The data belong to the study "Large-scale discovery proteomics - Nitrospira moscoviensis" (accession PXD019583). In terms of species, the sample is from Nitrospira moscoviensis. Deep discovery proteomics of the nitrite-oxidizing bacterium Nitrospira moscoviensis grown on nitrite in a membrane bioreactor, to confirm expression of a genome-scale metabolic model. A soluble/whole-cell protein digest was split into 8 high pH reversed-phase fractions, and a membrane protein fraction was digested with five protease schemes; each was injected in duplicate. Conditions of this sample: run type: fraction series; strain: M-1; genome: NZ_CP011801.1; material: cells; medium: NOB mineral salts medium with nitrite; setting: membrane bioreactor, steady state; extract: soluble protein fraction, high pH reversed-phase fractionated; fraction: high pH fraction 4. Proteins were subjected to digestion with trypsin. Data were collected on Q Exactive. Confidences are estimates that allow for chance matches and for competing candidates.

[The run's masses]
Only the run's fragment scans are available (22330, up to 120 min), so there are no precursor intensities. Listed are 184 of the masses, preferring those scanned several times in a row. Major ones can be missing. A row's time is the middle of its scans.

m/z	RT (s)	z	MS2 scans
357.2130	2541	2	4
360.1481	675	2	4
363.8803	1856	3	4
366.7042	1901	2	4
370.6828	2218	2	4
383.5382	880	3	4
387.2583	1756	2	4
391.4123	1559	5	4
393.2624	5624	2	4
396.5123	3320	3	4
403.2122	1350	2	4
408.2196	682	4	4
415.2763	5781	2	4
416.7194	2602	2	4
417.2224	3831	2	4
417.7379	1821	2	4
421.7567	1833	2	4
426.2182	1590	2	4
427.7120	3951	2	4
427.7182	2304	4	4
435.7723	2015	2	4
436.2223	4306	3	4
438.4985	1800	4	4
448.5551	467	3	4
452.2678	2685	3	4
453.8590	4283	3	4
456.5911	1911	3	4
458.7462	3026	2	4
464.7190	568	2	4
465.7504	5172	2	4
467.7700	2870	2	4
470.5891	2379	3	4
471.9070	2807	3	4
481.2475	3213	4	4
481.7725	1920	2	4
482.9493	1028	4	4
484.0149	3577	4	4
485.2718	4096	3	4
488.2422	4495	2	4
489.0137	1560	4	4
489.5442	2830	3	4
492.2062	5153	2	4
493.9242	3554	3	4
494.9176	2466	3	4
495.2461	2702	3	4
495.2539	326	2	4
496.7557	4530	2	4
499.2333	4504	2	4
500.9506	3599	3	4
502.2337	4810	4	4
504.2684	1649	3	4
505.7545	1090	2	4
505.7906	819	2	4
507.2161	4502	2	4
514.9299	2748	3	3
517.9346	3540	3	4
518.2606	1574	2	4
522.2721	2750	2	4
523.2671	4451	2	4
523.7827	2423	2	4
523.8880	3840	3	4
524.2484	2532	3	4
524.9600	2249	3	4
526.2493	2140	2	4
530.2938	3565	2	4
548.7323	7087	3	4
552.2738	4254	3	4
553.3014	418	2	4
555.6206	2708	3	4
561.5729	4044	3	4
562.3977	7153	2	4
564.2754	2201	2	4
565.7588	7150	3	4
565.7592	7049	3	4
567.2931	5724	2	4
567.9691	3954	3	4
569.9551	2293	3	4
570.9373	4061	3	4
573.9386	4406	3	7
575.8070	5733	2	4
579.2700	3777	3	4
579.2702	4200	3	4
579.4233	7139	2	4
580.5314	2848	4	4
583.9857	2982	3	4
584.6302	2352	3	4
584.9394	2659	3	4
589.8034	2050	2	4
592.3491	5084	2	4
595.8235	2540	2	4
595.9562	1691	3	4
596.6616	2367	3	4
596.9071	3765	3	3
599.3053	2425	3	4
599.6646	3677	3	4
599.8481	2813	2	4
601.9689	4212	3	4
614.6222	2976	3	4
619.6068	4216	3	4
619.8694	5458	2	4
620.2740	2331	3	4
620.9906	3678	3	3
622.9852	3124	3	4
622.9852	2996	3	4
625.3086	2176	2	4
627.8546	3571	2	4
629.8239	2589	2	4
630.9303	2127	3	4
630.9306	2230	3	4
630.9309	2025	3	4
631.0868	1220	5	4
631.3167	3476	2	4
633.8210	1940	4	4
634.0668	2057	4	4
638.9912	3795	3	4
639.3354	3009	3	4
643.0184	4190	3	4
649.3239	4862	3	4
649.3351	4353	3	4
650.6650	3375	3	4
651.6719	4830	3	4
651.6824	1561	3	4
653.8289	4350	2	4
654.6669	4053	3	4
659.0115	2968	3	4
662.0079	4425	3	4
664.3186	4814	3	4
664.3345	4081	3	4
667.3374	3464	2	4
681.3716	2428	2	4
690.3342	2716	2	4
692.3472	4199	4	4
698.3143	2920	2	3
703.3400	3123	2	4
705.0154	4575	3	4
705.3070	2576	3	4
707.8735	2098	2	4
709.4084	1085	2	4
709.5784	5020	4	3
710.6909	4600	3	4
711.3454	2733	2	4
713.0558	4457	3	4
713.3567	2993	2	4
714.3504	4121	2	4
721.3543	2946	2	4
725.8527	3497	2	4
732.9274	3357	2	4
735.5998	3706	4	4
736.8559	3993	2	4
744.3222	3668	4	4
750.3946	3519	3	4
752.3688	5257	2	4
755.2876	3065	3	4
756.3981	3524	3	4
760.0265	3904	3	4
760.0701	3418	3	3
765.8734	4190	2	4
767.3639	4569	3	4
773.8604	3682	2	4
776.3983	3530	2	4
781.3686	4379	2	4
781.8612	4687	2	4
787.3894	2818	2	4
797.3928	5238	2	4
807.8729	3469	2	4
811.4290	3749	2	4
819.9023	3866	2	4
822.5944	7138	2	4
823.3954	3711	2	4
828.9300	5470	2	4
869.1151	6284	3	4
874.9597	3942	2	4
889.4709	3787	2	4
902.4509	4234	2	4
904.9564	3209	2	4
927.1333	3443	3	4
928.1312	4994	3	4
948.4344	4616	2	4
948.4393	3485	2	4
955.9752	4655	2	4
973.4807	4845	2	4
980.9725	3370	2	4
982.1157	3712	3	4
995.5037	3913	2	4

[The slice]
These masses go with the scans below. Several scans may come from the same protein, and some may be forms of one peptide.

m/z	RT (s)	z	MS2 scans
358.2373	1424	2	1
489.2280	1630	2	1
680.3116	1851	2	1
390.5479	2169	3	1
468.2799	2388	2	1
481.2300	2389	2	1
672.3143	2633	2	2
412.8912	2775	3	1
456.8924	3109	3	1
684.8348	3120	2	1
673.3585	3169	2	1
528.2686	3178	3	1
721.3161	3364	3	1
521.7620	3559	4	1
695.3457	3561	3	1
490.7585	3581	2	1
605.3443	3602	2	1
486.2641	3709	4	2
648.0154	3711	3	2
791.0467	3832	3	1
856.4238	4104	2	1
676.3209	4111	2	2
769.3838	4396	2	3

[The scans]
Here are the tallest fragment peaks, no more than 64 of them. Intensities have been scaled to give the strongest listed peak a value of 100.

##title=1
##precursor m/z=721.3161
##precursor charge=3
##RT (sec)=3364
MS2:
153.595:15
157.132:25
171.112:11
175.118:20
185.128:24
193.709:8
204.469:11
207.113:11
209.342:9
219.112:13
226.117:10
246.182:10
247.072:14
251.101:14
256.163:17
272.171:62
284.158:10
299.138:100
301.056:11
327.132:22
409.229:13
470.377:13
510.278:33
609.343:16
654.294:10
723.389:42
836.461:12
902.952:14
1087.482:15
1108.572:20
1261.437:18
Fragment ions: 175.118 y(1); 272.171 y(2); 409.229 y(3); 510.278 y(4); 609.343 y(5); 723.389 y(6); 836.461 y(7); 1108.572 y(10); 327.132 b(2); 299.138 a(2); 247.072 int MD
Candidate: YYMDYTGC[Carbamidomethyl]GNTLNVTHPR
Estimated confidence: 0.99
Protein: Glycogen operon protein GlgX-like protein (glgX, A0A0K2GH55)

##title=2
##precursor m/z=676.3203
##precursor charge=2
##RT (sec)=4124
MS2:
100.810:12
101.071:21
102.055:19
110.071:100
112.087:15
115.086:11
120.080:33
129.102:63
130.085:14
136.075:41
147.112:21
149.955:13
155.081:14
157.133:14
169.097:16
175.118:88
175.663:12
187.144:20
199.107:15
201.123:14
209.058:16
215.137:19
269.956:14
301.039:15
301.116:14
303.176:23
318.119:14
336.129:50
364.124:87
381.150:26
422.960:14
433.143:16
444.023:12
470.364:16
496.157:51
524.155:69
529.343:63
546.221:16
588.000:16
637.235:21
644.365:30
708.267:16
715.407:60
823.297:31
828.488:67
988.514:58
Fragment ions: 175.118 y(1); 303.176 y(2); 529.343 y(4); 644.365 y(5); 715.407 y(6); 828.488 y(7); 988.514 y(8); 364.124 b(3); 524.155 b(4); 637.235 b(5); 708.267 b(6); 823.297 b(7); 209.058 b(2)-H2O; 336.129 a(3); 496.157 a(4); 101.071 imm(Q); 110.071 imm(H); 112.087 imm(R-NH3)
Candidate: [Gln->pyro-Glu]-QDHC[Carbamidomethyl]LADLLQR
Estimated confidence: 0.99
Protein: Formyltetrahydrofolate deformylase (purU, A0A0K2G6V3)

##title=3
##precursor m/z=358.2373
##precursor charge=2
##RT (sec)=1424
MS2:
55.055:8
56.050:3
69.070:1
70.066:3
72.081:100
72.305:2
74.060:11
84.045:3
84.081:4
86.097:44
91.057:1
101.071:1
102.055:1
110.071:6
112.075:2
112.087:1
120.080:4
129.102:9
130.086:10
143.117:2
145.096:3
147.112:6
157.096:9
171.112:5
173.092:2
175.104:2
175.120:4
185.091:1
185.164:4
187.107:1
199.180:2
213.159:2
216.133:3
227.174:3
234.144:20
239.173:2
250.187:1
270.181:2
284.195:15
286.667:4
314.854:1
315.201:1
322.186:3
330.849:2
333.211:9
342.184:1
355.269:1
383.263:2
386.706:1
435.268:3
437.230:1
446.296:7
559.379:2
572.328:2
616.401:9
Fragment ions: 147.112 y(1); 234.144 y(2); 333.211 y(3); 446.296 y(4); 559.379 y(5); 616.401 y(6); 157.096 b(2); 270.181 b(3); 383.263 b(4); 130.086 y(1)-NH3; 216.133 y(2)-H2O; 315.201 y(3)-H2O; 129.102 a(2); 355.269 a(4); 143.117 int GI-CO; 171.112 int GI; 185.164 int LV-CO; 187.107 int VS; 199.180 int IL-CO; 213.159 int LV; 227.174 int IL; 284.195 int GIL; 72.081 imm(V); 84.081 imm(K-NH3); 86.097 imm(L/I)
Candidate: VGILVSK
Estimated confidence: 0.99
Protein: Formyltetrahydrofolate deformylase (purU, A0A0K2G6V3)

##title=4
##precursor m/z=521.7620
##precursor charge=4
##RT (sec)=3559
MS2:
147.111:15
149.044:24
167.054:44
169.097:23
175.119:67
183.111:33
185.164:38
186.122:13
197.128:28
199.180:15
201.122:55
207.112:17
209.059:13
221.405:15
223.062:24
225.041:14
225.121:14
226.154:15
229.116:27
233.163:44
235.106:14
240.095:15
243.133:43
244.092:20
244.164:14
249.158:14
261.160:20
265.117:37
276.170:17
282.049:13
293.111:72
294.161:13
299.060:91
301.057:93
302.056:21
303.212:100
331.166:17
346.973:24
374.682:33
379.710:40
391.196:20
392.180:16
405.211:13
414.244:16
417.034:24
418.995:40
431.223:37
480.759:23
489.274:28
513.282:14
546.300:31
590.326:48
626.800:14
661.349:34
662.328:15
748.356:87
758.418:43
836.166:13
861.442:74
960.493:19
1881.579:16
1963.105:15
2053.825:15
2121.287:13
Fragment ions: 175.119 y(1); 303.212 y(2); 546.300 y(4); 331.166 y(5)^2+; 748.356 y(6); 374.682 y(6)^2+; 861.442 y(7); 431.223 y(7)^2+; 480.759 y(8)^2+; 662.328 y(11)^2+; 276.170 b(2); 405.211 b(3); 392.180 int YEV
Candidate: FKEINEAYEVLSDQDKR
Estimated confidence: 0.99
Protein: Chaperone protein DnaJ (dnaJ, A0A0K2GD60)

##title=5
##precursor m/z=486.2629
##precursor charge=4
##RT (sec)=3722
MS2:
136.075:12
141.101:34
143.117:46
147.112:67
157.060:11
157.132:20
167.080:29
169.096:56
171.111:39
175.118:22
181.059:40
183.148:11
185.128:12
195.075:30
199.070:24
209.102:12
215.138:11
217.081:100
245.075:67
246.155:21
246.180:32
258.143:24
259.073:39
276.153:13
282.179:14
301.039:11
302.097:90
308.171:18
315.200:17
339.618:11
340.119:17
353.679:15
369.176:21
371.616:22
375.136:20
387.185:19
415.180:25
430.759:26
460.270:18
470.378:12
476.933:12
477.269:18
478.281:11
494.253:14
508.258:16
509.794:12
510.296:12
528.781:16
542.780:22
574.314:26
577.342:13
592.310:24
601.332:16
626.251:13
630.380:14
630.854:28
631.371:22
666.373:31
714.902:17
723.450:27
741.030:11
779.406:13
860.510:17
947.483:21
Fragment ions: 147.112 y(1); 246.180 y(2); 723.450 y(7); 860.510 y(8); 430.759 y(8)^2+; 509.794 y(10)^2+; 574.314 y(11)^2+; 630.854 y(12)^2+; 666.373 y(13)^2+; 714.902 y(14)^2+; 476.933 y(14)^3+; 245.075 b(2); 302.097 b(3); 415.180 b(4); 217.081 a(2); 387.185 a(4); 282.179 int PAL; 308.171 int HAV; 477.269 y(14)^3+ 13C; 510.296 y(10)^2+ 13C
Candidate: DEGIVPALESAHAVAHVVK
Estimated confidence: 0.99
Protein: Tryptophan synthase beta chain (trpB, A0A0K2GDL4)

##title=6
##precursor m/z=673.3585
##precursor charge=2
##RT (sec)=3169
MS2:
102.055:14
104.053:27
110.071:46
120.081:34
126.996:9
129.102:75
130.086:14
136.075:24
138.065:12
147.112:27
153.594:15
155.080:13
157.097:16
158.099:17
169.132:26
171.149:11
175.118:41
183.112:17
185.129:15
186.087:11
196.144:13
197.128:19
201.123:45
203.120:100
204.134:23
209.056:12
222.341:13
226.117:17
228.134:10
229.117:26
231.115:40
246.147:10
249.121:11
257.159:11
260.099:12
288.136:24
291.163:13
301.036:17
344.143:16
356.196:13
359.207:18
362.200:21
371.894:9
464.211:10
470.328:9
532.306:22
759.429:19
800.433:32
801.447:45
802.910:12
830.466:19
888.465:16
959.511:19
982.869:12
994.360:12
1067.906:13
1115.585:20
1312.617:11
Fragment ions: 147.112 y(1); 204.134 y(2); 291.163 y(3); 362.200 y(4); 532.306 y(6); 759.429 y(9); 830.466 y(10); 959.511 y(11); 1115.585 y(13); 231.115 b(2); 288.136 b(3); 129.102 y(1)-H2O; 130.086 y(1)-NH3; 203.120 a(2); 186.087 int AGG; 228.134 int GGL; 102.055 imm(E); 104.053 imm(M)
Candidate: MVGVEAGGLGIASGK
Estimated confidence: 0.99
Protein: Tryptophan synthase beta chain (trpB, A0A0K2GDL4)

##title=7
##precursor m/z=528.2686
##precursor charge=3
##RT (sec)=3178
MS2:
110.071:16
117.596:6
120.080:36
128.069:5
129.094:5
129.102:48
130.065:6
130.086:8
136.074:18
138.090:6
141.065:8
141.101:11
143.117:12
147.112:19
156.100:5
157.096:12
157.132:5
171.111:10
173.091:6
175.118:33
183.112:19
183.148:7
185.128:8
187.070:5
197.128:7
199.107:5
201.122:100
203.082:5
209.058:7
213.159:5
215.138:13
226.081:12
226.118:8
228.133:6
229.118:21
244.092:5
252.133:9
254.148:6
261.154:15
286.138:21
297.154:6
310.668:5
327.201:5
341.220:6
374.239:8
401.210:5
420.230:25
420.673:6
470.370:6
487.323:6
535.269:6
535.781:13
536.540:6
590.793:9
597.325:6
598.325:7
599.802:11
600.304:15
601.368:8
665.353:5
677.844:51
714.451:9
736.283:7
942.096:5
Fragment ions: 175.118 y(1); 420.230 y(7)^2+; 599.802 y(10)^2+; 677.844 y(12)^2+; 229.118 b(2); 286.138 b(3); 597.325 y(4)-NH3; 590.793 y(10)-H2O^2+; 201.122 a(2); 226.118 int GPA; 600.304 y(10)^2+ 13C
Candidate: DLGVETEGPAPWRR
Estimated confidence: 0.90
Protein: Pyruvate dehydrogenase E1 component (pdhA, A0A0K2GIK6)

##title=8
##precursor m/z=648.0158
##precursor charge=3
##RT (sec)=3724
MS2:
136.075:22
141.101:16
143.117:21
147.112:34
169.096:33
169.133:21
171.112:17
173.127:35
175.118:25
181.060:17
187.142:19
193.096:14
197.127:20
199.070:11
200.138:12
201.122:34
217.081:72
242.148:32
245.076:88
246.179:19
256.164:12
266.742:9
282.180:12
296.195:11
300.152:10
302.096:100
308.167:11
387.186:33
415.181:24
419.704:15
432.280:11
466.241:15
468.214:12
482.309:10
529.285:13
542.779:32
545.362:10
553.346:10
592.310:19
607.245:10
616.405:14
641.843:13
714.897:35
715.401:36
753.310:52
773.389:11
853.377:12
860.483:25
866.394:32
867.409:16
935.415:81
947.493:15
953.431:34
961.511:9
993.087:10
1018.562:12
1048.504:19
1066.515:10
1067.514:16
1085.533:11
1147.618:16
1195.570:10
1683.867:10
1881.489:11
The same neutral mass as scan 5, at another charge and at about the same time. Recurring here: scan 5's b(2), b(3), b(4), y(1), y(2) and y(14)^2+.
Fragment ions: 147.112 y(1); 246.179 y(2); 173.127 y(3)^2+; 482.309 y(4); 553.346 y(5); 1018.562 y(10); 1147.618 y(11); 714.897 y(14)^2+; 245.076 b(2); 302.096 b(3); 415.181 b(4); 217.081 a(2); 387.186 a(4); 242.148 int AVA; 282.180 int PAL; 300.152 int EGI; 715.401 y(14)^2+ 13C
Candidate: DEGIVPALESAHAVAHVVK
Estimated confidence: 0.99
Protein: Tryptophan synthase beta chain (trpB, A0A0K2GDL4)

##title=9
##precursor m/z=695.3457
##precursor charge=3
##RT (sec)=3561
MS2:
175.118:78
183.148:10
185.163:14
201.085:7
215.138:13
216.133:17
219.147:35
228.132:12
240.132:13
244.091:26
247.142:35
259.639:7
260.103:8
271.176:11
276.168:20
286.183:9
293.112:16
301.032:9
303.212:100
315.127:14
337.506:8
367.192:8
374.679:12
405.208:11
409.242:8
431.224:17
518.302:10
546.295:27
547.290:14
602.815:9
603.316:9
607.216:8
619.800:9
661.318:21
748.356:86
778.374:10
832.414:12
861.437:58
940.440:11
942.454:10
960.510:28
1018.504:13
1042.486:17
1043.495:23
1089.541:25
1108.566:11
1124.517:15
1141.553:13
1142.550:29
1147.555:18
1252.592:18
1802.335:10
The same neutral mass as scan 4, in a different charge state and at about the same time. Recurring here: that scan's b(3), y(1), y(2), y(4), y(6), y(6)^2+, y(7) and y(7)^2+.
Fragment ions: 175.118 y(1); 303.212 y(2); 546.295 y(4); 661.318 y(5); 748.356 y(6); 374.679 y(6)^2+; 861.437 y(7); 431.224 y(7)^2+; 960.510 y(8); 1089.541 y(9); 1252.592 y(10); 276.168 b(2); 405.208 b(3); 518.302 b(4); 832.414 b(7); 1124.517 b(9); 286.183 y(2)-NH3; 201.085 int EA; 228.132 int IN; 244.091 int NE; 293.112 int YE; 315.127 int NEA
Candidate: FKEINEAYEVLSDQDKR
Estimated confidence: 0.99
Protein: Chaperone protein DnaJ (dnaJ, A0A0K2GD60)

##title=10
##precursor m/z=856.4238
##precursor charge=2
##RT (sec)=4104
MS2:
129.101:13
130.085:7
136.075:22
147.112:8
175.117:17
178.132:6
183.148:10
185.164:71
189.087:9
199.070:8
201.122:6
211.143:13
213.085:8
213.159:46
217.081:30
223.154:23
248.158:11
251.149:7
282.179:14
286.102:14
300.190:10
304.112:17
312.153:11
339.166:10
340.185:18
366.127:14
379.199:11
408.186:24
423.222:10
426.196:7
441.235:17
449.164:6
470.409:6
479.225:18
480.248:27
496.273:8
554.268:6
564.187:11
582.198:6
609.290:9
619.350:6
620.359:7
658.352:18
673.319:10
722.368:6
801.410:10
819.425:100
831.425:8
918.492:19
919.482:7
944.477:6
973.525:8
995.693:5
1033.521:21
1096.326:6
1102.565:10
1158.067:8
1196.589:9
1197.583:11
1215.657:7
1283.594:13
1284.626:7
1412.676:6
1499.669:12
Fragment ions: 147.112 y(1); 248.158 y(2); 379.199 y(3); 480.248 y(4); 609.290 y(5); 722.368 y(6); 819.425 y(7); 918.492 y(8); 1033.521 y(9); 1196.589 y(10); 1283.594 y(11); 1412.676 y(12); 1499.669 y(13); 213.159 b(2); 300.190 b(3); 129.101 y(1)-H2O; 130.085 y(1)-NH3; 801.410 y(7)-H2O; 282.179 b(3)-H2O; 185.164 a(2); 183.148 int PL-CO; 189.087 int SE-CO; 199.070 int SE-H2O; 201.122 int LS; 211.143 int PL; 217.081 int SE; 286.102 int SES-H2O; 304.112 int SES; 312.153 int DVP; 340.185 int PLE; 366.127 int SYD; 441.235 int PLET; 673.319 int PLETMT; 136.075 imm(Y); 1197.583 y(10) 13C
Candidate: VLSESYDVPLETMTK
Estimated confidence: 0.99
Protein: Uncharacterized protein (NITMOv2_2441, A0A0K2GDA6)

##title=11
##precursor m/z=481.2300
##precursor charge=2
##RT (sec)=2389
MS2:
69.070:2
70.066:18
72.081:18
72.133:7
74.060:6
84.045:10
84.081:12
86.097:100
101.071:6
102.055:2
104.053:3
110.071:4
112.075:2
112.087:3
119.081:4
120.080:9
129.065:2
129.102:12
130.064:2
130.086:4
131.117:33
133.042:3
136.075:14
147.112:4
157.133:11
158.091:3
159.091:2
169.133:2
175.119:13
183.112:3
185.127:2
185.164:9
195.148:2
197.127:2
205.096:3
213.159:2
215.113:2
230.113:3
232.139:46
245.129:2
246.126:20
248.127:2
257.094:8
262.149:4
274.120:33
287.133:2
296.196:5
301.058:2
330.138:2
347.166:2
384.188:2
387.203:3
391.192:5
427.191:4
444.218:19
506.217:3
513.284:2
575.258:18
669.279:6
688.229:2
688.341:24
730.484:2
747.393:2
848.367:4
Fragment ions: 175.119 y(1); 232.139 y(2); 347.166 y(3); 444.218 y(4); 575.258 y(5); 688.341 y(6); 848.367 y(7); 274.120 b(2); 387.203 b(3); 158.091 y(1)-NH3; 215.113 y(2)-NH3; 330.138 y(3)-NH3; 427.191 y(4)-NH3; 246.126 a(2); 245.129 int IM; 70.066 imm(P); 86.097 imm(L/I); 104.053 imm(M); 112.087 imm(R-NH3); 133.042 imm(C(cam))
Candidate: LC[Carbamidomethyl]IMPDGR
Estimated confidence: 0.99
Protein: Uncharacterized protein (NITMOv2_2441, A0A0K2GDA6)

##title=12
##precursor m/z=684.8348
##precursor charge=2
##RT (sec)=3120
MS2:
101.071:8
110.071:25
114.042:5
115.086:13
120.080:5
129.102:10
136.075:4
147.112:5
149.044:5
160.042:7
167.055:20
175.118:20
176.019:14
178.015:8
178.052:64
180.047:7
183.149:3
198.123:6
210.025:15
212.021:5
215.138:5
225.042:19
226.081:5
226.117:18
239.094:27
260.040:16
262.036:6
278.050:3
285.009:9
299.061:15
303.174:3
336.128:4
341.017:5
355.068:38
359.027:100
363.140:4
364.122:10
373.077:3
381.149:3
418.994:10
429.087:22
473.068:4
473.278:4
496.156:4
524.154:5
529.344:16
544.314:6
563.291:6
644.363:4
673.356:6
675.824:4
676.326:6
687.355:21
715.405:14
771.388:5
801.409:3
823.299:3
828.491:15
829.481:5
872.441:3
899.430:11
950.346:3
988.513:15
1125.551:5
Against scan 2, this peptide measures about 17.03 Da heavier. The peaks in common include scan 2's y(1), y(2), y(4), y(5), y(6), y(7) and y(8). Moved by the same mass: scan 2's b(3) to 381.149.
Fragment ions: 175.118 y(1); 303.174 y(2); 529.344 y(4); 644.363 y(5); 715.405 y(6); 828.491 y(7); 988.513 y(8); 563.291 y(9)^2+; 381.149 b(3); 226.081 b(2)-H2O; 363.140 b(3)-H2O; 364.122 b(3)-NH3; 524.154 b(4)-NH3; 823.299 b(7)-NH3; 101.071 a(1); 675.824 parent-H2O^2+; 676.326 parent-NH3^2+; 110.071 imm(H)
Candidate: QDHC[Carbamidomethyl]LADLLQR
Estimated confidence: 0.99
Protein: Formyltetrahydrofolate deformylase (purU, A0A0K2G6V3)

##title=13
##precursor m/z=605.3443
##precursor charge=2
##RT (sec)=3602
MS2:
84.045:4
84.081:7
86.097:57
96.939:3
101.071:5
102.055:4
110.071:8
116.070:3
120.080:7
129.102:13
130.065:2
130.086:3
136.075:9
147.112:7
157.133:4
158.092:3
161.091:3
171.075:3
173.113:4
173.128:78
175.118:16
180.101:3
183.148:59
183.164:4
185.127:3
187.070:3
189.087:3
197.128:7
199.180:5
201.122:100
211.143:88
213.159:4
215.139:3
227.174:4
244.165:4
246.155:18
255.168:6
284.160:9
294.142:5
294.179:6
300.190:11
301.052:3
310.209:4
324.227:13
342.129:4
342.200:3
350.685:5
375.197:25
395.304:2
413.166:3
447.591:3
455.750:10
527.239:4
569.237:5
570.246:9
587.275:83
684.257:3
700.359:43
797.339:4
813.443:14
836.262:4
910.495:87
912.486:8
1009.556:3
Fragment ions: 175.118 y(1); 246.155 y(2); 375.197 y(3); 587.275 y(5); 294.142 y(5)^2+; 700.359 y(6); 350.685 y(6)^2+; 813.443 y(7); 910.495 y(8); 455.750 y(8)^2+; 1009.556 y(9); 201.122 b(2); 300.190 b(3); 158.092 y(1)-NH3; 570.246 y(5)-NH3; 173.128 a(2); 183.148 int PI-CO; 197.128 int VP; 199.180 int II-CO; 211.143 int PI; 213.159 int IV; 227.174 int II; 310.209 int IVP; 324.227 int PII; 342.129 int PDE; 413.166 int PDEA; 84.045 imm(E-H2O); 86.097 imm(L/I); 102.055 imm(E)
Candidate: SIVPIIPDEAR
Estimated confidence: 0.99
Protein: Pyruvate dehydrogenase E1 component (pdhA, A0A0K2GIK6)

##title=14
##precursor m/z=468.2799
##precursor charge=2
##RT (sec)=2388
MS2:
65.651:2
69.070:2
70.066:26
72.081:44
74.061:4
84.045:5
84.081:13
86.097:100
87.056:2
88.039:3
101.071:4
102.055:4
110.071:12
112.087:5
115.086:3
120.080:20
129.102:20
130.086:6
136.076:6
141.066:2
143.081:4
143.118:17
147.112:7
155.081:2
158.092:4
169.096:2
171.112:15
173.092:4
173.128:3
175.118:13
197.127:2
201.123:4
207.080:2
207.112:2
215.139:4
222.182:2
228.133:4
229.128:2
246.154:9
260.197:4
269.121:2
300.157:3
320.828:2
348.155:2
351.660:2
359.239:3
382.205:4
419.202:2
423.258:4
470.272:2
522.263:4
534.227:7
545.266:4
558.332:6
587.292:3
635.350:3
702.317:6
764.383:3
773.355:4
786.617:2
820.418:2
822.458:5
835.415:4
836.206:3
Fragment ions: 147.112 y(1); 260.197 y(2); 423.258 y(3); 822.458 y(8); 171.112 b(2); 228.133 b(3); 129.102 y(1)-H2O; 130.086 y(1)-NH3; 382.205 b(5)-H2O; 143.118 a(2); 74.061 imm(T); 84.081 imm(K-NH3); 86.097 imm(L/I); 136.076 imm(Y)
Candidate: LGGATIYLK
Estimated confidence: 0.99
Protein: Tryptophan synthase beta chain (trpB, A0A0K2GDL4)
Probably mixed in: FRAPDDAAAQLAR (3+), giving 175.118 y(1); 246.154 y(2); 359.239 y(3); 558.332 y(5); 587.292 b(5); 702.317 b(6); 773.355 b(7)

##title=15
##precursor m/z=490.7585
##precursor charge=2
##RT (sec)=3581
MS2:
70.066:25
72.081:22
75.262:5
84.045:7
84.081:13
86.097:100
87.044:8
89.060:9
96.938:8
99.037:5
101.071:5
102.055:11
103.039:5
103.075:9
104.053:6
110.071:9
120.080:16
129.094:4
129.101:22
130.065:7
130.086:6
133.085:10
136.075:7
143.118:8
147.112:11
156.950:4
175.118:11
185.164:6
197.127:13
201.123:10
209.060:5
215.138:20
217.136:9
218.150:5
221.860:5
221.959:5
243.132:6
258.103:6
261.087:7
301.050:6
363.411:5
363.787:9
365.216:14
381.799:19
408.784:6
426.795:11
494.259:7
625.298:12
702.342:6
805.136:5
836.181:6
Fragment ions: 147.112 y(1); 218.150 y(2); 365.216 y(3); 494.259 y(4); 625.298 y(5); 243.132 b(2); 129.101 y(1)-H2O; 130.086 y(1)-NH3; 201.123 y(2)-NH3; 102.055 a(1); 215.138 a(2); 261.087 int ME; 84.045 imm(E-H2O); 84.081 imm(K-NH3); 86.097 imm(L/I); 104.053 imm(M); 120.080 imm(F)
Candidate: ELLMEFAK
Estimated confidence: 0.99
Protein: Chaperone protein DnaJ (dnaJ, A0A0K2GD60)

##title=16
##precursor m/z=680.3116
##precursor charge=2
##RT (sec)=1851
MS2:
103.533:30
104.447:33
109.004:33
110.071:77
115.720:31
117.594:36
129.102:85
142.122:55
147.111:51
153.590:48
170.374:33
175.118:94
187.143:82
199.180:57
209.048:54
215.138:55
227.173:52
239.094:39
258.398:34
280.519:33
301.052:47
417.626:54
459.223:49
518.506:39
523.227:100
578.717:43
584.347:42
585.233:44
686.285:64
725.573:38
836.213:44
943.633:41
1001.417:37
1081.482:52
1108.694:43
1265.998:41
Fragment ions: 175.118 y(1); 523.227 y(5); 686.285 y(6); 215.138 b(2); 1081.482 y(11)-CH4SO; 187.143 a(2)
Candidate: LTGSSDLYGM[Oxidation]SGR
Estimated confidence: 0.90
Protein: Glycogen operon protein GlgX-like protein (glgX, A0A0K2GH55)

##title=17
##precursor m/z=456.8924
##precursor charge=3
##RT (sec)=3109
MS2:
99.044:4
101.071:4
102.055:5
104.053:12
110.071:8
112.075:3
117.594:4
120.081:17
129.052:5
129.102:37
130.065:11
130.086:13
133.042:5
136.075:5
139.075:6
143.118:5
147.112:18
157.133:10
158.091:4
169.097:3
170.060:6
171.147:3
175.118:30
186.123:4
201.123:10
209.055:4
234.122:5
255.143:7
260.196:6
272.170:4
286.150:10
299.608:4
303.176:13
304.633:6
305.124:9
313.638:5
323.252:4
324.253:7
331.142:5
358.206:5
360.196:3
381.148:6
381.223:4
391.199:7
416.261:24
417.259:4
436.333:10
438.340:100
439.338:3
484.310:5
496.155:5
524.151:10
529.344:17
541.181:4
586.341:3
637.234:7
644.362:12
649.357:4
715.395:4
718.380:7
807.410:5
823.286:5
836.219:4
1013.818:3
The same neutral mass as scan 12, in a different charge state and at about the same time. Recurring here: scan 12's b(3), y(1), y(2), y(4), y(5) and y(6).
Fragment ions: 175.118 y(1); 303.176 y(2); 416.261 y(3); 529.344 y(4); 644.362 y(5); 715.395 y(6); 358.206 y(6)^2+; 381.148 b(3); 541.181 b(4); 158.091 y(1)-NH3; 286.150 y(2)-NH3; 524.151 b(4)-NH3; 637.234 b(5)-NH3; 823.286 b(7)-NH3; 101.071 a(1); 110.071 imm(H); 133.042 imm(C(cam))
Candidate: QDHC[Carbamidomethyl]LADLLQR
Estimated confidence: 0.99
Protein: Formyltetrahydrofolate deformylase (purU, A0A0K2G6V3)

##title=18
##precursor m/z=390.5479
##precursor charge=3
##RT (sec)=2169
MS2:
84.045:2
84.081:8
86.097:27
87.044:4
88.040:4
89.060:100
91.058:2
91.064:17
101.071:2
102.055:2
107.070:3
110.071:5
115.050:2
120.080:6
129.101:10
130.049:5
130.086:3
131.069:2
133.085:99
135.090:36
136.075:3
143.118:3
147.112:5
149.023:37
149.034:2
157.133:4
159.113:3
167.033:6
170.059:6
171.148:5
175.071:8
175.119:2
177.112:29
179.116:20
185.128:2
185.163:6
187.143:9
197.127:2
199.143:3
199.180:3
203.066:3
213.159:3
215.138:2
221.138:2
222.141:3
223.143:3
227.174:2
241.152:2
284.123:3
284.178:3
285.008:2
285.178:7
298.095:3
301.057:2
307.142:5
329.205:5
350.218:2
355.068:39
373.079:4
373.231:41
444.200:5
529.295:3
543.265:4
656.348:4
Fragment ions: 147.112 y(1); 307.142 y(2); 444.200 y(3); 543.265 y(4); 656.348 y(5); 203.066 b(2); 129.101 y(1)-H2O; 130.086 y(1)-NH3; 284.123 b(3)-H2O; 88.040 a(1); 175.071 a(2); 84.081 imm(K-NH3); 86.097 imm(L/I); 110.071 imm(H)
Candidate: DSVVLLVHC[Carbamidomethyl]K
Estimated confidence: 0.90
Protein: Formyltetrahydrofolate deformylase (purU, A0A0K2G6V3)

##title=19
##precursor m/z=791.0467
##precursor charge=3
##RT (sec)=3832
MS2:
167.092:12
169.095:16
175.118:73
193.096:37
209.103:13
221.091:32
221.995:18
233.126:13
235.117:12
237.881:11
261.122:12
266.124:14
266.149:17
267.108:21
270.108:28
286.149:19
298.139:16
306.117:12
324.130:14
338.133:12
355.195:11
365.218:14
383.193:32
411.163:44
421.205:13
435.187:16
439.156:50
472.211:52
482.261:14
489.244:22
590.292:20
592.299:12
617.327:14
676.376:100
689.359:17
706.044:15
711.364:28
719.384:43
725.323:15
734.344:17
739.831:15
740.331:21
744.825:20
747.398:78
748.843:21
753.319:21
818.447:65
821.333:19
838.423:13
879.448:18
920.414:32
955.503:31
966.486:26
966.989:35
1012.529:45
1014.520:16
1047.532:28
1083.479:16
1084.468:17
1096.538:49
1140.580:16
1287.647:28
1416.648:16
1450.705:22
Fragment ions: 175.118 y(1); 676.376 y(6); 747.398 y(7); 818.447 y(8); 955.503 y(9); 1012.529 y(10); 1140.580 y(11); 1287.647 y(12); 1450.705 y(13); 966.486 y(18)^2+; 439.156 b(4); 821.333 b(8); 920.414 b(9); 1083.479 b(10); 411.163 a(4); 266.124 int GHA; 270.108 int PGD; 306.117 int GEH-H2O; 324.130 int GEH; 383.193 int PGDL; 482.261 int PGDLV; 966.989 y(18)^2+ 13C
Candidate: DGEHPGDLVYFQGHAAPGIYAR as its M+1 isotope
Estimated confidence: 0.90
Protein: Pyruvate dehydrogenase E1 component (pdhA, A0A0K2GIK6)

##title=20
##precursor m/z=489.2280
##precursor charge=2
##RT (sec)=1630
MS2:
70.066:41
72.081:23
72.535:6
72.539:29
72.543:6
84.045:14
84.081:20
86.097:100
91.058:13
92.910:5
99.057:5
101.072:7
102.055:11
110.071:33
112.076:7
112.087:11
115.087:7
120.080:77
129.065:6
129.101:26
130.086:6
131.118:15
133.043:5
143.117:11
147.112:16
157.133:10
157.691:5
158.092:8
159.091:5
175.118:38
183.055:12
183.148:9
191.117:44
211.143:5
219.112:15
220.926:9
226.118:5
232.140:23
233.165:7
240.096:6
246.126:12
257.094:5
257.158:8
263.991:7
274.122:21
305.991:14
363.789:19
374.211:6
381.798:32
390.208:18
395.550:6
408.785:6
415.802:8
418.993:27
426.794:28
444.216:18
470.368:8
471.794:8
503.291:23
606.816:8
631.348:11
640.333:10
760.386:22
Relative to scan 11, the neutral mass is about 16.00 Da heavier. The peaks in common include that scan's b(2), y(1), y(2) and y(4).
Fragment ions: 175.118 y(1); 232.140 y(2); 444.216 y(4); 274.122 b(2); 158.092 y(1)-NH3; 246.126 a(2); 70.066 imm(P); 86.097 imm(L/I); 112.087 imm(R-NH3); 133.043 imm(C(cam))
Candidate: LC[Carbamidomethyl]IM[Oxidation]PDGR
Estimated confidence: 0.95
Protein: Uncharacterized protein (NITMOv2_2441, A0A0K2GDA6)

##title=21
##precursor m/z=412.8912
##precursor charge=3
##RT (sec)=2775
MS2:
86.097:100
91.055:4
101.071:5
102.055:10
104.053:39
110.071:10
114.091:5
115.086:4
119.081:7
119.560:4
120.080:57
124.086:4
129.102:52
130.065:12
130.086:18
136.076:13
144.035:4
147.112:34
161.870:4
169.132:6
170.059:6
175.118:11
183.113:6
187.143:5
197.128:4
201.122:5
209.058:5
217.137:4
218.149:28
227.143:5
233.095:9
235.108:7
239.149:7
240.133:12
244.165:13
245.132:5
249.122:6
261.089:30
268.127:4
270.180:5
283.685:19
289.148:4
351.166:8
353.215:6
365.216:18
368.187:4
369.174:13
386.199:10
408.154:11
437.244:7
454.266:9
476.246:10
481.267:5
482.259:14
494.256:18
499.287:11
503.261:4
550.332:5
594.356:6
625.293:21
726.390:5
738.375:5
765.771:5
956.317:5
Against scan 15, this peptide measures about 256.15 Da heavier. Recurring here: that scan's y(1), y(2), y(3), y(4) and y(5). Moved by the same mass: that scan's b(2) to 499.287 (b(4) here).
Fragment ions: 147.112 y(1); 218.149 y(2); 365.216 y(3); 183.113 y(3)^2+; 494.256 y(4); 625.293 y(5); 738.375 y(6); 386.199 b(3); 499.287 b(4); 129.102 y(1)-H2O; 130.086 y(1)-NH3; 201.122 y(2)-NH3; 476.246 y(4)-H2O; 239.149 b(2)-H2O; 240.133 b(2)-NH3; 120.080 b(2)-H2O^2+; 368.187 b(3)-H2O; 369.174 b(3)-NH3; 481.267 b(4)-H2O; 482.259 b(4)-NH3; 594.356 b(5)-H2O; 726.390 b(6)-NH3; 101.071 a(1); 217.137 int LM-CO; 233.095 int ME-CO; 245.132 int LM; 261.089 int ME; 408.154 int MEF; 86.097 imm(L/I); 102.055 imm(E); 104.053 imm(M)
Candidate: QKELLMEFAK
Estimated confidence: 0.99
Protein: Chaperone protein DnaJ (dnaJ, A0A0K2GD60)

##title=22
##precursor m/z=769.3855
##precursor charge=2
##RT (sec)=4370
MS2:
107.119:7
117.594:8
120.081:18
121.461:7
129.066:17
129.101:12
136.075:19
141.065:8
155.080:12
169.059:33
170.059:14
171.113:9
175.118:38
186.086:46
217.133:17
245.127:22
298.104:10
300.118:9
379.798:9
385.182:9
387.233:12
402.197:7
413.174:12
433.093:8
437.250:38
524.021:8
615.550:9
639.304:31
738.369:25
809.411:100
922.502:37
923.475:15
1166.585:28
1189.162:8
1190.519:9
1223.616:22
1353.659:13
Fragment ions: 175.118 y(1); 437.250 y(3); 639.304 y(5); 738.369 y(6); 809.411 y(7); 922.502 y(8); 1223.616 y(11); 186.086 b(2); 169.059 b(2)-NH3; 298.104 b(3)-NH3; 155.080 int GP; 171.113 int AV; 217.133 int PF-CO; 245.127 int PF; 120.081 imm(F); 136.075 imm(Y)
Candidate: GQEGPFIAVSDYVR
Estimated confidence: 0.99
Protein: Pyruvate dehydrogenase E1 component (pdhA, A0A0K2GIK6)

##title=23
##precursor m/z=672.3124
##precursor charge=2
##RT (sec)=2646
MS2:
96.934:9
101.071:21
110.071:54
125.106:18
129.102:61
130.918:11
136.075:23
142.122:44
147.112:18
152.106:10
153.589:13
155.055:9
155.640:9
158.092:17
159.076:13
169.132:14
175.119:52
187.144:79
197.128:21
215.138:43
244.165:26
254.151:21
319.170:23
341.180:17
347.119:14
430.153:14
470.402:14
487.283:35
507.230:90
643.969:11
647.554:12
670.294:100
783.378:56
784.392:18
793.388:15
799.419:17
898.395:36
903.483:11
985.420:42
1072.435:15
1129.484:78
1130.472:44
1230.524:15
Against scan 16, the neutral mass is about 16.00 Da lighter. Recurring here: scan 16's b(2) and y(1). Moved by the same mass: scan 16's y(5) to 507.230, y(6) to 670.294.
Fragment ions: 175.119 y(1); 319.170 y(3); 507.230 y(5); 670.294 y(6); 783.378 y(7); 898.395 y(8); 1129.484 y(11); 1230.524 y(12); 215.138 b(2); 158.092 y(1)-NH3; 197.128 b(2)-H2O; 254.151 b(3)-H2O; 341.180 b(4)-H2O; 187.144 a(2); 244.165 a(3); 159.076 int TG; 347.119 int GSSD; 136.075 imm(Y)
Candidate: LTGSSDLYGMSGR
Estimated confidence: 0.99
Protein: Glycogen operon protein GlgX-like protein (glgX, A0A0K2GH55)

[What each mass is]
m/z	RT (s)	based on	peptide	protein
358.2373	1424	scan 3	VGILVSK	purU
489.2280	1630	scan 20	LC[Carbamidomethyl]IM[Oxidation]PDGR	Uncharacterized protein (A0A0K2GDA6)
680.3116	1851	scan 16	LTGSSDLYGM[Oxidation]SGR	glgX
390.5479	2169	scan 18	DSVVLLVHC[Carbamidomethyl]K	purU
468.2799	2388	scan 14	LGGATIYLK	trpB
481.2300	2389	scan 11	LC[Carbamidomethyl]IMPDGR	Uncharacterized protein (A0A0K2GDA6)
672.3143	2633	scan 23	LTGSSDLYGMSGR	glgX
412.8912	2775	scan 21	QKELLMEFAK	dnaJ
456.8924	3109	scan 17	QDHC[Carbamidomethyl]LADLLQR	purU
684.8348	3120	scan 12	QDHC[Carbamidomethyl]LADLLQR	purU
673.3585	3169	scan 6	MVGVEAGGLGIASGK	trpB
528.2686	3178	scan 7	DLGVETEGPAPWRR	pdhA
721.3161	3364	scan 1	YYMDYTGC[Carbamidomethyl]GNTLNVTHPR	glgX
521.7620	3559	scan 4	FKEINEAYEVLSDQDKR	dnaJ
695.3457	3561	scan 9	FKEINEAYEVLSDQDKR	dnaJ
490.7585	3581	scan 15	ELLMEFAK	dnaJ
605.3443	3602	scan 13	SIVPIIPDEAR	pdhA
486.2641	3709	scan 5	DEGIVPALESAHAVAHVVK	trpB
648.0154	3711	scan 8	DEGIVPALESAHAVAHVVK	trpB
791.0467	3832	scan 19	DGEHPGDLVYFQGHAAPGIYAR as its M+1 isotope	pdhA
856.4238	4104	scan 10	VLSESYDVPLETMTK	Uncharacterized protein (A0A0K2GDA6)
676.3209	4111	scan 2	[Gln->pyro-Glu]-QDHC[Carbamidomethyl]LADLLQR	purU
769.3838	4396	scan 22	GQEGPFIAVSDYVR	pdhA

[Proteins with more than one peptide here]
- Scans 1, 16 and 23: 2 peptides of Glycogen operon protein GlgX-like protein (glgX, A0A0K2GH55). These scans cover residues 313-330 and 437-449 of its 715 residues.
- Scans 2, 3, 12, 17 and 18: 3 peptides of Formyltetrahydrofolate deformylase (purU, A0A0K2G6V3). These scans cover residues 8-17 and 95-112 of its 289 residues.
- Scans 4, 9, 15 and 21: 3 peptides of Chaperone protein DnaJ (dnaJ, A0A0K2GD60). These scans cover residues 53-69 and 344-353 of its 375 residues.
- Scans 5, 6, 8 and 14: 3 peptides of Tryptophan synthase beta chain (trpB, A0A0K2GDL4). These scans cover residues 53-61, 237-251 and 327-345 of its 379 residues.
- Scans 7, 13, 19 and 22: 4 peptides of Pyruvate dehydrogenase E1 component (pdhA, A0A0K2GIK6). These scans cover residues 133-154, 519-529, 799-812 and 880-893 of its 893 residues.
- Scans 10, 11 and 20: 2 peptides of Uncharacterized protein (NITMOv2_2441, A0A0K2GDA6). These scans cover residues 49-63 and 179-186 of its 284 residues.